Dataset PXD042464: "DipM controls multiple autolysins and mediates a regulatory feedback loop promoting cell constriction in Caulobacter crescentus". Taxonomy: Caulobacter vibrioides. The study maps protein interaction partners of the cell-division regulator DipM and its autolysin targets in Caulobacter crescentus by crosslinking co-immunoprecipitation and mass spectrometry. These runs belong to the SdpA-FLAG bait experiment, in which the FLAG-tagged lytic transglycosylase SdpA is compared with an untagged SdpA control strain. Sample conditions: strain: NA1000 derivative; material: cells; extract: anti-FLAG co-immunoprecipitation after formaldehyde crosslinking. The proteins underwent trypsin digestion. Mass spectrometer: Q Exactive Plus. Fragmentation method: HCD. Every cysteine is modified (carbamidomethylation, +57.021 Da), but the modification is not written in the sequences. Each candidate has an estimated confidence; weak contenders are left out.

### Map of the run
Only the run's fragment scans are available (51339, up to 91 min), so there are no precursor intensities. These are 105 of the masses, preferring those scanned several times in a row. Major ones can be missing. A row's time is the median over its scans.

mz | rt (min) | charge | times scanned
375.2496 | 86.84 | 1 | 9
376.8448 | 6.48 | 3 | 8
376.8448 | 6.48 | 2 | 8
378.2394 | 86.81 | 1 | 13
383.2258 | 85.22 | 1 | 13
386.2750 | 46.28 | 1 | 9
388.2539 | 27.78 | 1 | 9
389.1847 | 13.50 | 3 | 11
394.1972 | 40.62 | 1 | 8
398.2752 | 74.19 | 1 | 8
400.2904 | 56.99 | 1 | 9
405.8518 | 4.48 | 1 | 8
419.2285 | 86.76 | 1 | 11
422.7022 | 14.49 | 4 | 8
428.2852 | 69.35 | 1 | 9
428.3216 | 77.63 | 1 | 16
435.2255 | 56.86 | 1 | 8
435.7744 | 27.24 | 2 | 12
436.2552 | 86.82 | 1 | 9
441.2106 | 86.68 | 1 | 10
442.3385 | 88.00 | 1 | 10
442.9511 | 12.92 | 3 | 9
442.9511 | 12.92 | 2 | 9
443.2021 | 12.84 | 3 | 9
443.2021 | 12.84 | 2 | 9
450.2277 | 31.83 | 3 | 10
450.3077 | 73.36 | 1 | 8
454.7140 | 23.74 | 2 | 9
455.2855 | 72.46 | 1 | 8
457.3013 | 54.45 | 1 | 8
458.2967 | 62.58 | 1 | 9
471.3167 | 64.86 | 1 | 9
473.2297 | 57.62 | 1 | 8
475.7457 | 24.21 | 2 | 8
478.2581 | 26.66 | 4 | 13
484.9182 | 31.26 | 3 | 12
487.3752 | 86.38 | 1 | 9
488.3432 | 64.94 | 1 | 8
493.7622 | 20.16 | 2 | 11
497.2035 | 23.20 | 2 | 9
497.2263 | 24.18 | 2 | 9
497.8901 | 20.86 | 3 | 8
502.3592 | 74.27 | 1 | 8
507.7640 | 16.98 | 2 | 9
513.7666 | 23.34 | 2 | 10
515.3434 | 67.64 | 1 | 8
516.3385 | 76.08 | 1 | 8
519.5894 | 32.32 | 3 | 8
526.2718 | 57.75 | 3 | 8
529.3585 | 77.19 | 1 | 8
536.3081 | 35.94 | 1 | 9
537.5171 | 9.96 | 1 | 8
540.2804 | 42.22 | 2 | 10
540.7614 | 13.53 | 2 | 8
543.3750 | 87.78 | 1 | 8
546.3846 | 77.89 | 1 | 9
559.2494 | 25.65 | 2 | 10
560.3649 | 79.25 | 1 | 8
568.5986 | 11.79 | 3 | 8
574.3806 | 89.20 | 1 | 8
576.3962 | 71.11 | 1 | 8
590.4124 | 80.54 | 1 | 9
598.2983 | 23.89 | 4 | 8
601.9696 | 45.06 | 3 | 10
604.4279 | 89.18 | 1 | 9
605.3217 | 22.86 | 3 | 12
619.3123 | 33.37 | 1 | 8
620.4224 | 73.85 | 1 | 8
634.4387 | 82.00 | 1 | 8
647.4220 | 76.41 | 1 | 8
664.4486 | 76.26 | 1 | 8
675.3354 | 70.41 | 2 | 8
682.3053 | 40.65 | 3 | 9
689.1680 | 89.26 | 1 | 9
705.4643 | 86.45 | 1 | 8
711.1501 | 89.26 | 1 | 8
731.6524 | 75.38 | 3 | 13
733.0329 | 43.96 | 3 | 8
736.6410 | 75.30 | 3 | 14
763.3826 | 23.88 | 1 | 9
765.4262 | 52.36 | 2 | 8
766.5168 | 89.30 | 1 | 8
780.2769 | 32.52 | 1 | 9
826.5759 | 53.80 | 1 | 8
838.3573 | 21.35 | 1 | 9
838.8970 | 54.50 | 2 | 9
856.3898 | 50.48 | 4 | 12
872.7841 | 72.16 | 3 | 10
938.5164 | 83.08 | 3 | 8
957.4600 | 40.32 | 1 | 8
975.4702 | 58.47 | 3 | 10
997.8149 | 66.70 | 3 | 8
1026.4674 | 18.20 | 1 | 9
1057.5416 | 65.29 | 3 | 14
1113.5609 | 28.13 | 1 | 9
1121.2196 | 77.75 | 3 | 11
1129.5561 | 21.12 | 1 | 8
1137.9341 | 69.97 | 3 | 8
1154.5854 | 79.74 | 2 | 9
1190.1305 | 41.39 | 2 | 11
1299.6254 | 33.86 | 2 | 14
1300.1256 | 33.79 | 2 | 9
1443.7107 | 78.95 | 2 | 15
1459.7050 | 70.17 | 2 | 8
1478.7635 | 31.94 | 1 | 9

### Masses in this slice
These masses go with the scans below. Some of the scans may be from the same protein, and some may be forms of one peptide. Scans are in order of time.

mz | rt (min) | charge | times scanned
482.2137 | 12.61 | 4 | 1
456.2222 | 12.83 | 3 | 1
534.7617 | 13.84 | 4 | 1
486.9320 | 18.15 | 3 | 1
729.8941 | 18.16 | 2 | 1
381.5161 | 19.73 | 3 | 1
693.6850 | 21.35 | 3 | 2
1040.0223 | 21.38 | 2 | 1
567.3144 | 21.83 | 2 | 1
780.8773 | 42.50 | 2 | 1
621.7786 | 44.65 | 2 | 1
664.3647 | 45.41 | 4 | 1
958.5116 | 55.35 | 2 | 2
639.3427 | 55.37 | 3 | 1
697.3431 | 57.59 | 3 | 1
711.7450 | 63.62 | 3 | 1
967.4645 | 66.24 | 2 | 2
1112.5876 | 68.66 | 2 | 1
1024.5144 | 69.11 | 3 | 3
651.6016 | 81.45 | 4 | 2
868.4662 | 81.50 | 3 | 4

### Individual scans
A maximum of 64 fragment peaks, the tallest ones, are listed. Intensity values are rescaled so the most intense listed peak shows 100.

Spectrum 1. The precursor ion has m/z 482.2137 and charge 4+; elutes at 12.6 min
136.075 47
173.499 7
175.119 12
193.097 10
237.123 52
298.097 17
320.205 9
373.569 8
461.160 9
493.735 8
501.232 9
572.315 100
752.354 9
Ion assignments: [(572.315, "y5"), (237.123, "a2"), (136.075, "immonium Y"), (298.097, "internal CH"), (175.119, "y1"), (501.232, "y13^3"), (461.160, "internal YCH"), (493.735, "y8^2")]
Peptide candidates:
- TYCHYGTGNYHPQTAR (confidence 90%)
Protein: Polyphosphate kinase (ppk1, A0A0H3C7E3)

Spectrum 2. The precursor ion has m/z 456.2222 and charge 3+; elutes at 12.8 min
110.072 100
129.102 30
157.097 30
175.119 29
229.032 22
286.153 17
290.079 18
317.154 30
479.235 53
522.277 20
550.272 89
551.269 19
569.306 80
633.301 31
Ion assignments: [(110.072, "immonium H"), (550.272, "b7"), (569.306, "y5-CH4SO"), (479.235, "b6"), (633.301, "y5"), (317.154, "y5^2"), (157.097, "internal VG"), (129.102, "internal VG-CO"), (175.119, "y1"), (522.277, "a7")]
Peptide candidates:
- HVGAGGAPSPM[Oxidation]VDR (confidence 90%)
Protein: Pectin lyase-related protein (CCNA_03521, A0A0H3CDA9)

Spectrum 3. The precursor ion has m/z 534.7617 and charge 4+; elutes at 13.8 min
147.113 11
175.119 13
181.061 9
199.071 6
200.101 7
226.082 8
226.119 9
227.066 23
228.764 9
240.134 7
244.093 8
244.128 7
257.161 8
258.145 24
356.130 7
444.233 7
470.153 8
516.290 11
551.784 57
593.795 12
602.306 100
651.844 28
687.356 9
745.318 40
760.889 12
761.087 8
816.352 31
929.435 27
Ion assignments: [(602.306, "y11^2"), (551.784, "y10^2"), (745.318, "b6-H2O"), (816.352, "b7-H2O"), (651.844, "y12^2"), (258.145, "y2-NH3"), (227.066, "b2-H2O"), (760.889, "y14^2"), (593.795, "y11-NH3^2"), (147.113, "y1"), (687.356, "y13^2"), (244.093, "internal DQ"), (470.153, "b4-H2O"), (257.161, "y2-H2O"), (444.233, "y8^2"), (244.128, "internal DK"), (200.101, "internal AQ")]
Peptide candidates:
- EDQDKFAVTSQNRAEAAQK (confidence 90%)
Protein: Acetyl-CoA acetyltransferase (CCNA_00544, A0A0H3C5Q0)

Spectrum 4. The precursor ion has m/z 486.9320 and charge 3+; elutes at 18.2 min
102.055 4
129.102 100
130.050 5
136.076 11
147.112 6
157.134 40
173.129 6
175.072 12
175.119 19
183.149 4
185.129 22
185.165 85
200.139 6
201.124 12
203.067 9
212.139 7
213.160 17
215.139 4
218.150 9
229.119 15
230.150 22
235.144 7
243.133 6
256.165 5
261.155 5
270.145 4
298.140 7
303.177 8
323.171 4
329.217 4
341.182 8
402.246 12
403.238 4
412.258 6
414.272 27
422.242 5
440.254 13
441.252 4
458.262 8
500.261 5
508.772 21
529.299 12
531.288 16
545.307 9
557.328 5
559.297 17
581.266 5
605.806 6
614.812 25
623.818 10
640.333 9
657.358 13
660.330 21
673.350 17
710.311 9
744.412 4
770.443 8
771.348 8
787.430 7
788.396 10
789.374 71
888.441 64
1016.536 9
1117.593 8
Ion assignments: [(185.165, "a2"), (789.374, "y6"), (888.441, "y7"), (614.812, "y10-H2O^2"), (230.150, "internal TK"), (508.772, "y8^2"), (660.330, "y5"), (175.119, "y1"), (673.350, "y11^2"), (213.160, "b2"), (559.297, "y9^2"), (531.288, "y4"), (229.119, "internal VE"), (402.246, "y3"), (201.124, "internal VE-CO"), (623.818, "y10^2"), (1016.536, "y8"), (458.262, "internal VETK"), (303.177, "y2"), (1117.593, "y9"), (212.139, "internal TK-H2O"), (500.261, "y8-NH3^2"), (329.217, "internal TKV"), (102.055, "immonium E")]
Peptide candidates:
- IVETKVEEEVQR (confidence 99%)
Protein: Pole-organizing protein popZ (popZ, A0A0H3C7Y4)

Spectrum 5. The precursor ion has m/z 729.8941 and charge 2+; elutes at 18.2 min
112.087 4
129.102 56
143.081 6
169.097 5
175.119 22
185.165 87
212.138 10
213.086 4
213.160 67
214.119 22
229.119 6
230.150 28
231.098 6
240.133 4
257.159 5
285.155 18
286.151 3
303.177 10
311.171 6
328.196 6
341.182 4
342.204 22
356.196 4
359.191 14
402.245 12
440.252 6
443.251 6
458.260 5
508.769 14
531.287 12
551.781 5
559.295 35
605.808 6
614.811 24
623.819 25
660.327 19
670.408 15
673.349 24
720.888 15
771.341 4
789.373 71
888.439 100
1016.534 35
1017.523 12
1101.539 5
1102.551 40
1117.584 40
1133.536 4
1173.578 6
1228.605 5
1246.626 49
The same neutral mass as scan 4, at another charge and at about the same time. Recurring here: scan 4's y6, y7, y8, y8^2, y9, y9^2, y10^2 and y11^2.
Ion assignments: [(888.439, "y7"), (185.165, "a2"), (789.373, "y6"), (213.160, "b2"), (1246.626, "y10"), (1117.584, "y9"), (559.295, "y9^2"), (1016.534, "y8"), (230.150, "internal TK"), (623.819, "y10^2"), (614.811, "y10-H2O^2"), (673.349, "y11^2"), (342.204, "b3"), (175.119, "y1"), (660.327, "y5"), (670.408, "b6"), (720.888, "p-H2O^2"), (359.191, "internal ETK"), (508.769, "y8^2"), (402.245, "y3"), (531.287, "y4"), (212.138, "internal TK-H2O"), (303.177, "y2"), (229.119, "internal VE"), (231.098, "internal ET"), (443.251, "b4"), (1228.605, "y10-H2O"), (458.260, "internal VETK"), (112.087, "immonium R-NH3"), (213.086, "internal ET-H2O"), (341.182, "internal ETK-H2O"), (286.151, "y2-NH3")]
Peptide candidates:
- IVETKVEEEVQR (confidence 99%)
Protein: Pole-organizing protein popZ (popZ, A0A0H3C7Y4)

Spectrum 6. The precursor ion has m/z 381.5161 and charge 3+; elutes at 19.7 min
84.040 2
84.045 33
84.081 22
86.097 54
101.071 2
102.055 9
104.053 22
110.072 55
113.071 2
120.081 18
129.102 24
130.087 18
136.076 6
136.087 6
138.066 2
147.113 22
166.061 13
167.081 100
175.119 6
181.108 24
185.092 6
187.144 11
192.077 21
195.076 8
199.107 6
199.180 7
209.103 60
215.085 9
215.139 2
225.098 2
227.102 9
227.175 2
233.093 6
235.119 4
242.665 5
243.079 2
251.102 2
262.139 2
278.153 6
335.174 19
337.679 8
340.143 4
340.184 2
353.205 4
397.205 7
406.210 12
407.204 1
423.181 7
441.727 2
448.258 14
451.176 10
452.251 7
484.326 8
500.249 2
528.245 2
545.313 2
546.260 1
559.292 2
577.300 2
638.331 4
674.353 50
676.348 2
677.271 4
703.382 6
Ion assignments: [(209.103, "internal AH"), (110.072, "immonium H"), (86.097, "immonium L/I"), (674.353, "y6"), (84.045, "immonium E-H2O"), (129.102, "y1-H2O"), (181.108, "internal AH-CO"), (147.113, "y1"), (104.053, "immonium M"), (84.081, "immonium K-NH3"), (335.174, "y3"), (130.087, "y1-NH3"), (448.258, "y4"), (406.210, "y7^2"), (451.176, "b4-H2O"), (102.055, "a1"), (227.102, "internal PE"), (337.679, "y6^2"), (397.205, "y7-H2O^2"), (233.093, "a2"), (199.107, "internal PE-CO"), (278.153, "y2"), (677.271, "b6-H2O"), (340.143, "internal MAH"), (235.119, "internal HP"), (577.300, "y5"), (340.184, "internal PEL"), (528.245, "internal PELGM"), (559.292, "y5-H2O"), (441.727, "y8^2"), (243.079, "b2-H2O")]
Peptide candidates:
- EMAHPELGMK (confidence 99%)
Protein: Translation initiation factor IF-3 (infC, B8H312)

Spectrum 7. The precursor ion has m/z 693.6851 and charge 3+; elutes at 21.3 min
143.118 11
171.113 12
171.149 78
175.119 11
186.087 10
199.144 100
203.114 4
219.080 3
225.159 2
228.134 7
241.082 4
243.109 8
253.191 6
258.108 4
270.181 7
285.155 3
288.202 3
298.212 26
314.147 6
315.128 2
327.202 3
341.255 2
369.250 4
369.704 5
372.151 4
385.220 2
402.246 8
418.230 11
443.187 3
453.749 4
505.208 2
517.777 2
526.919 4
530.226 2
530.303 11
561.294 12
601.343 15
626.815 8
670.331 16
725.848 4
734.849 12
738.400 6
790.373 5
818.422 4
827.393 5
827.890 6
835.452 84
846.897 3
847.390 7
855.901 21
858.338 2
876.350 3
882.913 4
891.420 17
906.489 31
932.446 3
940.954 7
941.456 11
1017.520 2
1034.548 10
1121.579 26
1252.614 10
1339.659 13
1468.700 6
Ion assignments: [(199.144, "b2"), (835.452, "y7"), (171.149, "a2"), (906.489, "y8"), (1121.579, "y10"), (298.212, "b3"), (855.901, "y16^2"), (891.420, "y17^2"), (670.331, "y12^2"), (601.343, "y5"), (1339.659, "y12"), (561.294, "y10^2"), (734.849, "y13^2"), (171.113, "internal VA"), (143.118, "internal VA-CO"), (175.119, "y1"), (530.303, "y4"), (941.456, "y18^2+i"), (418.230, "y7^2"), (1034.548, "y9"), (1252.614, "y11"), (186.087, "internal GQ"), (243.109, "internal QN"), (626.815, "y11^2"), (402.246, "y3"), (940.954, "y18^2"), (228.134, "internal NL"), (847.390, "y16-NH3^2"), (270.181, "internal VVA"), (738.400, "y6"), (314.147, "internal AQN"), (827.890, "y15^2+i"), (1468.700, "y13"), (790.373, "y14-NH3^2"), (369.704, "y6^2"), (827.393, "y15^2"), (725.848, "y13-H2O^2"), (453.749, "y8^2"), (882.913, "y17-NH3^2"), (818.422, "y7-NH3"), (258.108, "internal QE"), (372.151, "internal GGQE"), (369.250, "b4"), (846.897, "y16-H2O^2"), (288.202, "y2"), (327.202, "internal VVAG"), (285.155, "internal VAGG"), (932.446, "y18-NH3^2"), (219.080, "internal SM"), (1017.520, "y9-NH3"), (315.128, "internal GQE"), (385.220, "y3-NH3"), (517.777, "y9^2"), (341.255, "a4")]
Peptide candidates:
- VVVAGGQESMSQAPHAQNLR (confidence 99%)
Protein: Acetyl-CoA acetyltransferase (CCNA_00544, A0A0H3C5Q0)

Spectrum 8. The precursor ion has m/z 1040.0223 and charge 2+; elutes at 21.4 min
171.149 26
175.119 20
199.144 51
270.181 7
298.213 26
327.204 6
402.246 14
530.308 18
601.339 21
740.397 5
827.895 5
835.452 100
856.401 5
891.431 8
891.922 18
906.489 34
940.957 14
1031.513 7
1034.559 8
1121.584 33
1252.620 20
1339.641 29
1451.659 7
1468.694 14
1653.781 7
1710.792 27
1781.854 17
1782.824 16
Same neutral mass as scan 7, at another charge and at about the same time. Shared peaks include scan 7's y8, y9, y10, y11, y12, y13, y17^2 and y18^2.
Ion assignments: [(835.452, "y7"), (199.144, "b2"), (906.489, "y8"), (1121.584, "y10"), (1339.641, "y12"), (1710.792, "y16"), (171.149, "a2"), (298.213, "b3"), (601.339, "y5"), (1252.620, "y11"), (175.119, "y1"), (530.308, "y4"), (1781.854, "y17"), (1468.694, "y13"), (940.957, "y18^2"), (402.246, "y3"), (891.431, "y17^2"), (1034.559, "y9"), (1031.513, "p-NH3^2"), (1451.659, "y13-NH3"), (270.181, "internal VVA"), (1653.781, "y15"), (327.204, "internal VVAG"), (740.397, "b8")]
Peptide candidates:
- VVVAGGQESMSQAPHAQNLR (confidence 99%)
Protein: Acetyl-CoA acetyltransferase (CCNA_00544, A0A0H3C5Q0)

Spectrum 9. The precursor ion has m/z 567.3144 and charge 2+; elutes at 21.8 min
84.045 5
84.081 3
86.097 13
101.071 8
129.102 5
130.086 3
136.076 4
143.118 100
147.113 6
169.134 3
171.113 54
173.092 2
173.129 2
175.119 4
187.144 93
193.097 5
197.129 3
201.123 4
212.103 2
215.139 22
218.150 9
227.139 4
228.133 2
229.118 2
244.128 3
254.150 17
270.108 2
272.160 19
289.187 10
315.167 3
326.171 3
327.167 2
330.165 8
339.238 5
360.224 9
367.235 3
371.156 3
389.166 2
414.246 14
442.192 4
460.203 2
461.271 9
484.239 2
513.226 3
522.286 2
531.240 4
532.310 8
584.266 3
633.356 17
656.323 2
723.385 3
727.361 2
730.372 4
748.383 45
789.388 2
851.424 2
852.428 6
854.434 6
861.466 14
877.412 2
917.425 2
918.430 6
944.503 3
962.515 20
Ion assignments: no assignments
Peptide candidates: unknown

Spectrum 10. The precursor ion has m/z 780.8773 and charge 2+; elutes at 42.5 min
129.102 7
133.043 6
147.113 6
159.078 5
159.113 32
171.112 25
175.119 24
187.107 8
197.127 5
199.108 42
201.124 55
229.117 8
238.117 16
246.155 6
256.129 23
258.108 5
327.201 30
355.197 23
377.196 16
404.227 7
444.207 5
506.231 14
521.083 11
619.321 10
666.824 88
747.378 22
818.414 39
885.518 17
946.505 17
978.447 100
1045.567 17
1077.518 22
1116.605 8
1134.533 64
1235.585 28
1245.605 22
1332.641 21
Ion assignments: [(978.447, "y8"), (666.824, "y12^2"), (1134.533, "y10"), (201.124, "a2"), (199.108, "internal PT"), (818.414, "y7"), (1235.585, "y11"), (171.112, "internal PT-CO"), (175.119, "y1"), (355.197, "internal PTGV"), (256.129, "internal PTG"), (1077.518, "y9"), (747.378, "y6"), (1332.641, "y12"), (377.196, "y3"), (238.117, "internal PTG-H2O"), (506.231, "y4"), (619.321, "y5"), (229.117, "b2"), (246.155, "y2"), (133.043, "immonium C(cam)"), (159.078, "internal TG")]
Peptide candidates:
- DLPTGVCAQIEMAR (confidence 99%)
Protein: Aldo-keto reductase family protein (CCNA_02590, A0A0H3C9H2)
Probably mixed in: SVQEAVELQTAWAK (2+), giving y1 147.113, b2 187.107, y3 404.227, b4 444.207, y9 1045.567, y10 1116.605

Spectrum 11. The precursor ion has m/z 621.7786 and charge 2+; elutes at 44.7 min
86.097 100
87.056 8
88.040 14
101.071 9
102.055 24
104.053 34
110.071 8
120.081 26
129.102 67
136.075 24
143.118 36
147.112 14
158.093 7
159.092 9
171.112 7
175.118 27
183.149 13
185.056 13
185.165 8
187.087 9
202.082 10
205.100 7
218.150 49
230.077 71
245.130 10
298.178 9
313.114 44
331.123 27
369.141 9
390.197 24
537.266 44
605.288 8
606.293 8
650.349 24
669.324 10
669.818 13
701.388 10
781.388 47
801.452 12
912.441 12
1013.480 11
Ion assignments: [(86.097, "immonium L/I"), (230.077, "b2"), (129.102, "y1-H2O"), (218.150, "y2"), (781.388, "y7"), (537.266, "y5"), (313.114, "b3-H2O"), (104.053, "immonium M"), (331.123, "b3"), (120.081, "immonium F"), (650.349, "y6"), (390.197, "y4"), (88.040, "a1"), (147.112, "y1"), (1013.480, "y9"), (245.130, "internal ML"), (202.082, "a2"), (87.056, "immonium N")]
Peptide candidates:
- DNTMMLFGDAK (confidence 99%)
Protein: NAD(P) transhydrogenase subunit beta (CCNA_03412, A0A0H3CEU9)

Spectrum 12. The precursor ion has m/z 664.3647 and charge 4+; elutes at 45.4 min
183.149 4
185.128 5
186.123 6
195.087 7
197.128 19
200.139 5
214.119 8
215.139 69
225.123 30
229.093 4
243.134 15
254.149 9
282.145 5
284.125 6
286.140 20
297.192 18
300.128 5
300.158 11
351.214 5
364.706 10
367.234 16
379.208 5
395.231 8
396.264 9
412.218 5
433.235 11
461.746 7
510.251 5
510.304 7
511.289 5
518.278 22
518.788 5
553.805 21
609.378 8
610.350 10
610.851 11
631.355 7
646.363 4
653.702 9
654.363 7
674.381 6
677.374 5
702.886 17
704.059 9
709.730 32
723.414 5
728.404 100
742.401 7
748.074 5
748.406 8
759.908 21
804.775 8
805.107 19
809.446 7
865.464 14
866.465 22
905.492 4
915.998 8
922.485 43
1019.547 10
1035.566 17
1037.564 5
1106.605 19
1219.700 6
Ion assignments: [(728.404, "y8"), (215.139, "a2"), (922.485, "y10"), (709.730, "y23^3"), (225.123, "b2-H2O"), (866.465, "y19^2"), (759.908, "y17^2"), (553.805, "y12^2"), (286.140, "internal GLD"), (1106.605, "y12"), (805.107, "y26^3+i"), (297.192, "internal PAK"), (702.886, "y16^2"), (1035.566, "y11"), (243.134, "b2"), (865.464, "y9"), (433.235, "y9^2"), (300.158, "b3"), (610.851, "y13^2+i"), (610.350, "y13^2"), (364.706, "y8^2"), (1019.547, "b10-H2O"), (396.264, "internal PAKV"), (653.702, "y21^3"), (915.998, "y20^2"), (214.119, "internal VN"), (804.775, "y26^3"), (748.406, "y24^3+i"), (395.231, "b4-H2O"), (461.746, "y10^2"), (809.446, "y18^2"), (195.087, "internal GH"), (631.355, "y7"), (510.304, "internal PAKVN"), (674.381, "y15^2"), (186.123, "internal VN-CO"), (284.125, "internal DPA"), (1219.700, "y13"), (379.208, "internal AIGH"), (300.128, "internal NGGA"), (412.218, "internal DPAK"), (185.128, "internal AI"), (1037.564, "b10"), (282.145, "b3-H2O"), (510.251, "b5-H2O"), (677.374, "y22^3"), (748.074, "y24^3"), (200.139, "internal AK"), (229.093, "internal NGG")]
Peptide candidates:
- ELGLDPAKVNVNGGAIAIGHPIGASGAR (confidence 99%)
Protein: Acetyl-CoA acetyltransferase (CCNA_00544, A0A0H3C5Q0)

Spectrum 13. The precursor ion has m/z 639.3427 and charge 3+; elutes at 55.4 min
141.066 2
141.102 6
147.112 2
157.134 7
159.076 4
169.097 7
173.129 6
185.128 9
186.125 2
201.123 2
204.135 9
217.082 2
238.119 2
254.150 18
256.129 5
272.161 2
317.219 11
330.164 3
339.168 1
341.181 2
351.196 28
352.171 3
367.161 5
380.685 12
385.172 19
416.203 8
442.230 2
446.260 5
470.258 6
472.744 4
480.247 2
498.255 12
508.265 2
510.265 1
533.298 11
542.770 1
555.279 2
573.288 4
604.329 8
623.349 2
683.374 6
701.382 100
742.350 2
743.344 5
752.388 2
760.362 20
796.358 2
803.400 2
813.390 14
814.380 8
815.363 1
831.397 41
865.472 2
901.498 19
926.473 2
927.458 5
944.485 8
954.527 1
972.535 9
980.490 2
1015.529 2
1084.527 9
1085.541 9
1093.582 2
Ion assignments: [(701.382, "y7"), (831.397, "b9"), (351.196, "y7^2"), (760.362, "b8"), (385.172, "internal PASE"), (901.498, "y9"), (254.150, "internal PVG"), (813.390, "b9-H2O"), (498.255, "internal PASEL"), (317.219, "y3"), (533.298, "y5"), (972.535, "y10"), (1085.541, "b12-NH3"), (1084.527, "b12-H2O"), (185.128, "internal AL"), (204.135, "y2"), (944.485, "b10"), (604.329, "y6"), (814.380, "b9-NH3"), (169.097, "internal PA"), (157.134, "internal AL-CO"), (173.129, "internal SL-CO"), (683.374, "y7-H2O"), (141.102, "internal PA-CO"), (256.129, "internal PAS"), (927.458, "b10-NH3"), (446.260, "y4"), (743.344, "b8-NH3"), (159.076, "internal AS"), (330.164, "internal SEL"), (926.473, "b10-H2O"), (141.066, "internal AS-H2O"), (742.350, "b8-H2O"), (341.181, "internal PVGS"), (238.119, "internal PAS-H2O"), (442.230, "b5"), (272.161, "internal LAS"), (201.123, "internal SL"), (217.082, "internal SE"), (186.125, "y2-H2O"), (147.112, "y1"), (1015.529, "b11"), (803.400, "a9"), (555.279, "internal PASELG"), (954.527, "y10-H2O")]
Peptide candidates:
- TPVGSFNGALASLPASELGK (confidence 95%)
Protein: Acetyl-CoA acetyltransferase (CCNA_00544, A0A0H3C5Q0)

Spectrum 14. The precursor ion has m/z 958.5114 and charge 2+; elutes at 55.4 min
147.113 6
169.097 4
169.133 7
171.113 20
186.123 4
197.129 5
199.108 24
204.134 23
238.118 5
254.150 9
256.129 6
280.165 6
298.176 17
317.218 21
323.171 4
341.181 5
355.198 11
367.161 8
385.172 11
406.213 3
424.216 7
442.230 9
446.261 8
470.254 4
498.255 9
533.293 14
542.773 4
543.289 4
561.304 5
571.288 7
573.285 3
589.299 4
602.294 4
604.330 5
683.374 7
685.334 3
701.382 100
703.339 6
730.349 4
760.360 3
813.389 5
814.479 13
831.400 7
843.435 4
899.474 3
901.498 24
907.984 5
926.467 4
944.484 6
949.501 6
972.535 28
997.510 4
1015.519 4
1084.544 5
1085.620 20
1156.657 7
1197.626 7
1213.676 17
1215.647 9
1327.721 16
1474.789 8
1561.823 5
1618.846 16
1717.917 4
Same neutral mass as scan 13, at another charge and at about the same time. Shared peaks include scan 13's y2, y3, y4, y5, y6, y7, y9 and y10.
Ion assignments: [(701.382, "y7"), (972.535, "y10"), (199.108, "b2"), (901.498, "y9"), (204.134, "y2"), (317.218, "y3"), (171.113, "a2"), (1085.620, "y11"), (1213.676, "y13"), (298.176, "b3"), (1327.721, "y14"), (1618.846, "y17"), (533.293, "y5"), (385.172, "internal PASE"), (355.198, "b4"), (442.230, "b5"), (254.150, "internal PVG"), (1215.647, "b13"), (498.255, "internal PASEL"), (1474.789, "y15"), (446.261, "y4"), (571.288, "b6-H2O"), (424.216, "b5-H2O"), (831.400, "b9"), (1197.626, "b13-H2O"), (683.374, "y7-H2O"), (1156.657, "y12"), (169.133, "internal PV-CO"), (280.165, "b3-H2O"), (944.484, "b10"), (256.129, "internal PAS"), (703.339, "b7"), (147.113, "y1"), (949.501, "p-H2O^2"), (813.389, "b9-H2O"), (197.129, "internal PV"), (341.181, "internal PVGS"), (238.118, "internal PAS-H2O"), (907.984, "y19^2"), (1084.544, "b12-H2O"), (561.304, "a6"), (604.330, "y6"), (1561.823, "y16"), (186.123, "y2-H2O"), (589.299, "b6"), (169.097, "internal PA"), (1717.917, "y18"), (1015.519, "b11"), (602.294, "internal PVGSFN"), (926.467, "b10-H2O"), (997.510, "b11-H2O"), (760.360, "b8"), (685.334, "b7-H2O"), (899.474, "y19-NH3^2")]
Peptide candidates:
- TPVGSFNGALASLPASELGK (confidence 99%)
Protein: Acetyl-CoA acetyltransferase (CCNA_00544, A0A0H3C5Q0)

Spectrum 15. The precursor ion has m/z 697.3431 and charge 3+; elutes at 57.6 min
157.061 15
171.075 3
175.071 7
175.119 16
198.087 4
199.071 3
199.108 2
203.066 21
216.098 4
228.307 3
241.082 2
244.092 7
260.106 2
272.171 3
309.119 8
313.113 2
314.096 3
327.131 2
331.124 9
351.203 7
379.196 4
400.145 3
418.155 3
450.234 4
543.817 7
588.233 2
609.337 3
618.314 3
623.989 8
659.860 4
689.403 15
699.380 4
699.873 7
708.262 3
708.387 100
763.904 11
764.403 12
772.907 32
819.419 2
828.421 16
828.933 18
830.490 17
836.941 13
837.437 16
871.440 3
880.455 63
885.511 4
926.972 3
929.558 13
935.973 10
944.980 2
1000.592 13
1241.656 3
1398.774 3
Ion assignments: [(708.387, "y12^2"), (880.455, "y15^2"), (772.907, "y13^2"), (203.066, "b2"), (837.437, "y14^2+i"), (828.421, "y14-NH3^2"), (175.119, "y1"), (836.941, "y14^2"), (764.403, "y13-NH3^2"), (763.904, "y13-H2O^2"), (935.973, "y16-NH3^2"), (331.124, "b3"), (543.817, "y9^2"), (244.092, "internal DQ"), (699.873, "y12-NH3^2"), (175.071, "a2"), (659.860, "y11^2"), (699.380, "y12-H2O^2"), (198.087, "internal QS-H2O"), (216.098, "internal QS"), (609.337, "y10^2"), (314.096, "b3-NH3"), (418.155, "b4"), (871.440, "y15-H2O^2"), (400.145, "b4-H2O"), (588.233, "internal PTMEE"), (313.113, "b3-H2O"), (199.108, "internal PT")]
Peptide candidates:
- SDQSQEPTMEEILASIRR (confidence 99%)
Protein: Pole-organizing protein popZ (popZ, A0A0H3C7Y4)

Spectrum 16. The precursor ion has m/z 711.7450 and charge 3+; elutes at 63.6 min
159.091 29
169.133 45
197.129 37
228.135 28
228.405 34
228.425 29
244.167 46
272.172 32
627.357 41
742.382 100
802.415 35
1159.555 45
Ion assignments: [(742.382, "y6"), (627.357, "y5"), (272.172, "y2"), (159.091, "immonium W"), (228.135, "internal NL")]
Peptide candidates:
- ELLRPLLKEWLDQNLPR (confidence 60%)
- another sequence or form (confidence 40%)
Protein: Pole-organizing protein popZ (popZ, A0A0H3C7Y4), if the peptide is right

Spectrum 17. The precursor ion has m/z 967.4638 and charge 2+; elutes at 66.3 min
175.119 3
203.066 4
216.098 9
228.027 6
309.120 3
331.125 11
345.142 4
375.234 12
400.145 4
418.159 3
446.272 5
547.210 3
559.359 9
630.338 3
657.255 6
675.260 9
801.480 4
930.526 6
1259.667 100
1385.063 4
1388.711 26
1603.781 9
Compared with scan 15, the neutral mass is about 156.09 Da lighter. The peaks in common include that scan's b2, b3, b4 and y1. Shifted by that mass, divided by the ion's charge: that scan's y12^2 to 630.338 (y11^2 here).
Ion assignments: [(1259.667, "y11"), (1388.711, "y12"), (375.234, "y3"), (331.125, "b3"), (216.098, "internal QS"), (559.359, "y5"), (675.260, "b6"), (657.255, "b6-H2O"), (930.526, "y8"), (446.272, "y4"), (801.480, "y7"), (400.145, "b4-H2O"), (203.066, "b2"), (345.142, "internal SQE"), (630.338, "y11^2"), (175.119, "y1"), (418.159, "b4")]
Peptide candidates:
- SDQSQEPTMEEILASIR (confidence 99%)
Protein: Pole-organizing protein popZ (popZ, A0A0H3C7Y4)

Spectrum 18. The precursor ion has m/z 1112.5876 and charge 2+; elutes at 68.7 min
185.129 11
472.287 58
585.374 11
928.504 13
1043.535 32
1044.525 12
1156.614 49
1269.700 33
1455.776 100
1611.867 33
Ion assignments: [(1455.776, "y12"), (472.287, "y4"), (1156.614, "y10"), (1269.700, "y11"), (1611.867, "y14"), (1043.535, "y9"), (928.504, "y8"), (585.374, "y5"), (185.129, "b2")]
Peptide candidates:
- LAAQNDGVWLIDEDVLPTVR (confidence 90%)
Protein: Aldose 1-epimerase (CCNA_03432, A0A0H3CCA0)

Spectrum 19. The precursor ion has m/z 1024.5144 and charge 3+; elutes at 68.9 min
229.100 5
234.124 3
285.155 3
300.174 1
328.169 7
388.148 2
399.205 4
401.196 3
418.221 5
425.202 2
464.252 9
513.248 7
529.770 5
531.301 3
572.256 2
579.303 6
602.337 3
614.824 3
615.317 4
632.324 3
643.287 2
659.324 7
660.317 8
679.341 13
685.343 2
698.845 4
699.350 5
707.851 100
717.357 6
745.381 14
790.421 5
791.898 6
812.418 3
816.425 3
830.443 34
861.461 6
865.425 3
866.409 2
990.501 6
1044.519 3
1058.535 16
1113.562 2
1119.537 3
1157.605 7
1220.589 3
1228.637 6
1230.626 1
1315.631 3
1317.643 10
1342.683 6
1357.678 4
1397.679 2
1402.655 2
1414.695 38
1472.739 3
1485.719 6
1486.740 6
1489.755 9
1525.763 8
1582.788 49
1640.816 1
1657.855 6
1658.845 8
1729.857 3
Ion assignments: no assignments
Peptide candidates: unassigned

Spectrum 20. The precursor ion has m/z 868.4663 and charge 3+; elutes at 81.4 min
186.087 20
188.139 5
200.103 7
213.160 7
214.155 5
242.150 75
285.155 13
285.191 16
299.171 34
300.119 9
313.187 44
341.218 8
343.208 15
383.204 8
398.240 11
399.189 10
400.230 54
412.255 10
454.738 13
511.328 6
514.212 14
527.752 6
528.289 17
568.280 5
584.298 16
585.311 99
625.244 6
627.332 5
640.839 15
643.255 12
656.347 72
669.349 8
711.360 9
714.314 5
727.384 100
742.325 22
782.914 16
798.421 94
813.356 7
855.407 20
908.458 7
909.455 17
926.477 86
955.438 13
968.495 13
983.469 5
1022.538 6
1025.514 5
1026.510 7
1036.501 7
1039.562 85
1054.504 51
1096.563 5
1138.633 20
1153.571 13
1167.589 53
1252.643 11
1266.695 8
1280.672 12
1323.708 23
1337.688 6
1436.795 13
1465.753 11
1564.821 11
Ion assignments: [(727.384, "y8"), (585.311, "y6"), (798.421, "y9"), (926.477, "y10"), (1039.562, "y11"), (242.150, "b3"), (656.347, "y7"), (400.230, "y4"), (1167.589, "b12"), (1054.504, "b11"), (313.187, "b4"), (299.171, "internal LGQ"), (1323.708, "y14"), (1138.633, "y12"), (186.087, "internal GQ"), (909.455, "y10-NH3"), (528.289, "y5"), (285.191, "a4"), (343.208, "y3"), (514.212, "internal PSDVD"), (955.438, "b10"), (285.155, "internal GQV"), (1436.795, "y15"), (643.255, "internal PSDVDE"), (1280.672, "b13"), (1564.821, "b16"), (1465.753, "b15"), (398.240, "internal LGQV"), (412.255, "internal ILGQ"), (399.189, "internal PSDV"), (711.360, "b8"), (300.119, "internal PSD"), (341.218, "internal QVL"), (383.204, "y4-NH3"), (1266.695, "y13"), (1026.510, "a11"), (200.103, "internal QA"), (213.160, "internal VI"), (1036.501, "b11-H2O"), (1337.688, "b14"), (1022.538, "y11-NH3"), (214.155, "a3"), (568.280, "y6-NH3")]
Peptide candidates:
- AGIAPSDVDEVILGQVLQAAAGQGPAR (confidence 99%)
Protein: Acetyl-CoA acetyltransferase (CCNA_00544, A0A0H3C5Q0)

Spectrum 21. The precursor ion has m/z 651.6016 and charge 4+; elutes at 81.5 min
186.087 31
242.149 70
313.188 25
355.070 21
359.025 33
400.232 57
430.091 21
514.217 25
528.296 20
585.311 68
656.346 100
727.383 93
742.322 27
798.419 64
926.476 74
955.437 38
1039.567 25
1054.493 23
Same neutral mass as scan 20, in a different charge state and at about the same time. Recurring here: that scan's y4, y5, y6, y7, y8, y9, y10 and y11.
Ion assignments: [(656.346, "y7"), (727.383, "y8"), (926.476, "y10"), (242.149, "b3"), (585.311, "y6"), (798.419, "y9"), (400.232, "y4"), (955.437, "b10"), (186.087, "internal GQ"), (514.217, "internal PSDVD"), (313.188, "b4"), (1039.567, "y11"), (1054.493, "b11"), (528.296, "y5")]
Peptide candidates:
- AGIAPSDVDEVILGQVLQAAAGQGPAR (confidence 90%)
Protein: Acetyl-CoA acetyltransferase (CCNA_00544, A0A0H3C5Q0)

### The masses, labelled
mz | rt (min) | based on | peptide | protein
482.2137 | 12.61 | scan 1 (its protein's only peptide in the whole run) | TYCHYGTGNYHPQTAR | ppk1 (rests on one peptide)
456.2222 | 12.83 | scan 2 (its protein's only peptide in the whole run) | HVGAGGAPSPM[Oxidation]VDR | Pectin lyase-related protein (A0A0H3CDA9) (rests on one peptide)
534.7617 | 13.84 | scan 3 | EDQDKFAVTSQNRAEAAQK | Acetyl-CoA acetyltransferase (A0A0H3C5Q0)
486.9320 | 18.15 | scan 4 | IVETKVEEEVQR | popZ
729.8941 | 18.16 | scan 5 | IVETKVEEEVQR | popZ
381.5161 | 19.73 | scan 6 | EMAHPELGMK | infC
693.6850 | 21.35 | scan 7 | VVVAGGQESMSQAPHAQNLR | Acetyl-CoA acetyltransferase (A0A0H3C5Q0)
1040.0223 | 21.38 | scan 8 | VVVAGGQESMSQAPHAQNLR | Acetyl-CoA acetyltransferase (A0A0H3C5Q0)
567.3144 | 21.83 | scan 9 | unknown | -
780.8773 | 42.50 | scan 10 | DLPTGVCAQIEMAR | Aldo-keto reductase family protein (A0A0H3C9H2)
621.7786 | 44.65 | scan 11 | DNTMMLFGDAK | NAD(P) transhydrogenase subunit beta (A0A0H3CEU9)
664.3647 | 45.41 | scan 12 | ELGLDPAKVNVNGGAIAIGHPIGASGAR | Acetyl-CoA acetyltransferase (A0A0H3C5Q0)
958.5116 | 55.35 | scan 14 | TPVGSFNGALASLPASELGK | Acetyl-CoA acetyltransferase (A0A0H3C5Q0)
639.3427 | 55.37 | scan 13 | TPVGSFNGALASLPASELGK | Acetyl-CoA acetyltransferase (A0A0H3C5Q0)
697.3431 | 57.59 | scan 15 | SDQSQEPTMEEILASIRR | popZ
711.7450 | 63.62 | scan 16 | ELLRPLLKEWLDQNLPR (uncertain) | popZ, if the peptide is right
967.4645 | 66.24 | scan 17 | SDQSQEPTMEEILASIR | popZ
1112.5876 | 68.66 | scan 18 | LAAQNDGVWLIDEDVLPTVR | Aldose 1-epimerase (A0A0H3CCA0)
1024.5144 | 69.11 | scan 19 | unknown | -
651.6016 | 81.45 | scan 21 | AGIAPSDVDEVILGQVLQAAAGQGPAR | Acetyl-CoA acetyltransferase (A0A0H3C5Q0)
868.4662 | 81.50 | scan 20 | AGIAPSDVDEVILGQVLQAAAGQGPAR | Acetyl-CoA acetyltransferase (A0A0H3C5Q0)

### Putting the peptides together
- Scans 3, 7, 8, 12, 13, 14, 20 and 21: 5 peptides of Acetyl-CoA acetyltransferase (CCNA_00544, A0A0H3C5Q0). These scans cover residues 12-31, 41-67, 109-128, 172-190 and 328-355 of its 391 residues.
- Scans 4, 5, 15 and 17: 3 peptides of Pole-organizing protein popZ (popZ, A0A0H3C7Y4). These scans cover residues 2-19 and 159-170 of its 177 residues. Scan 16 may belong here too.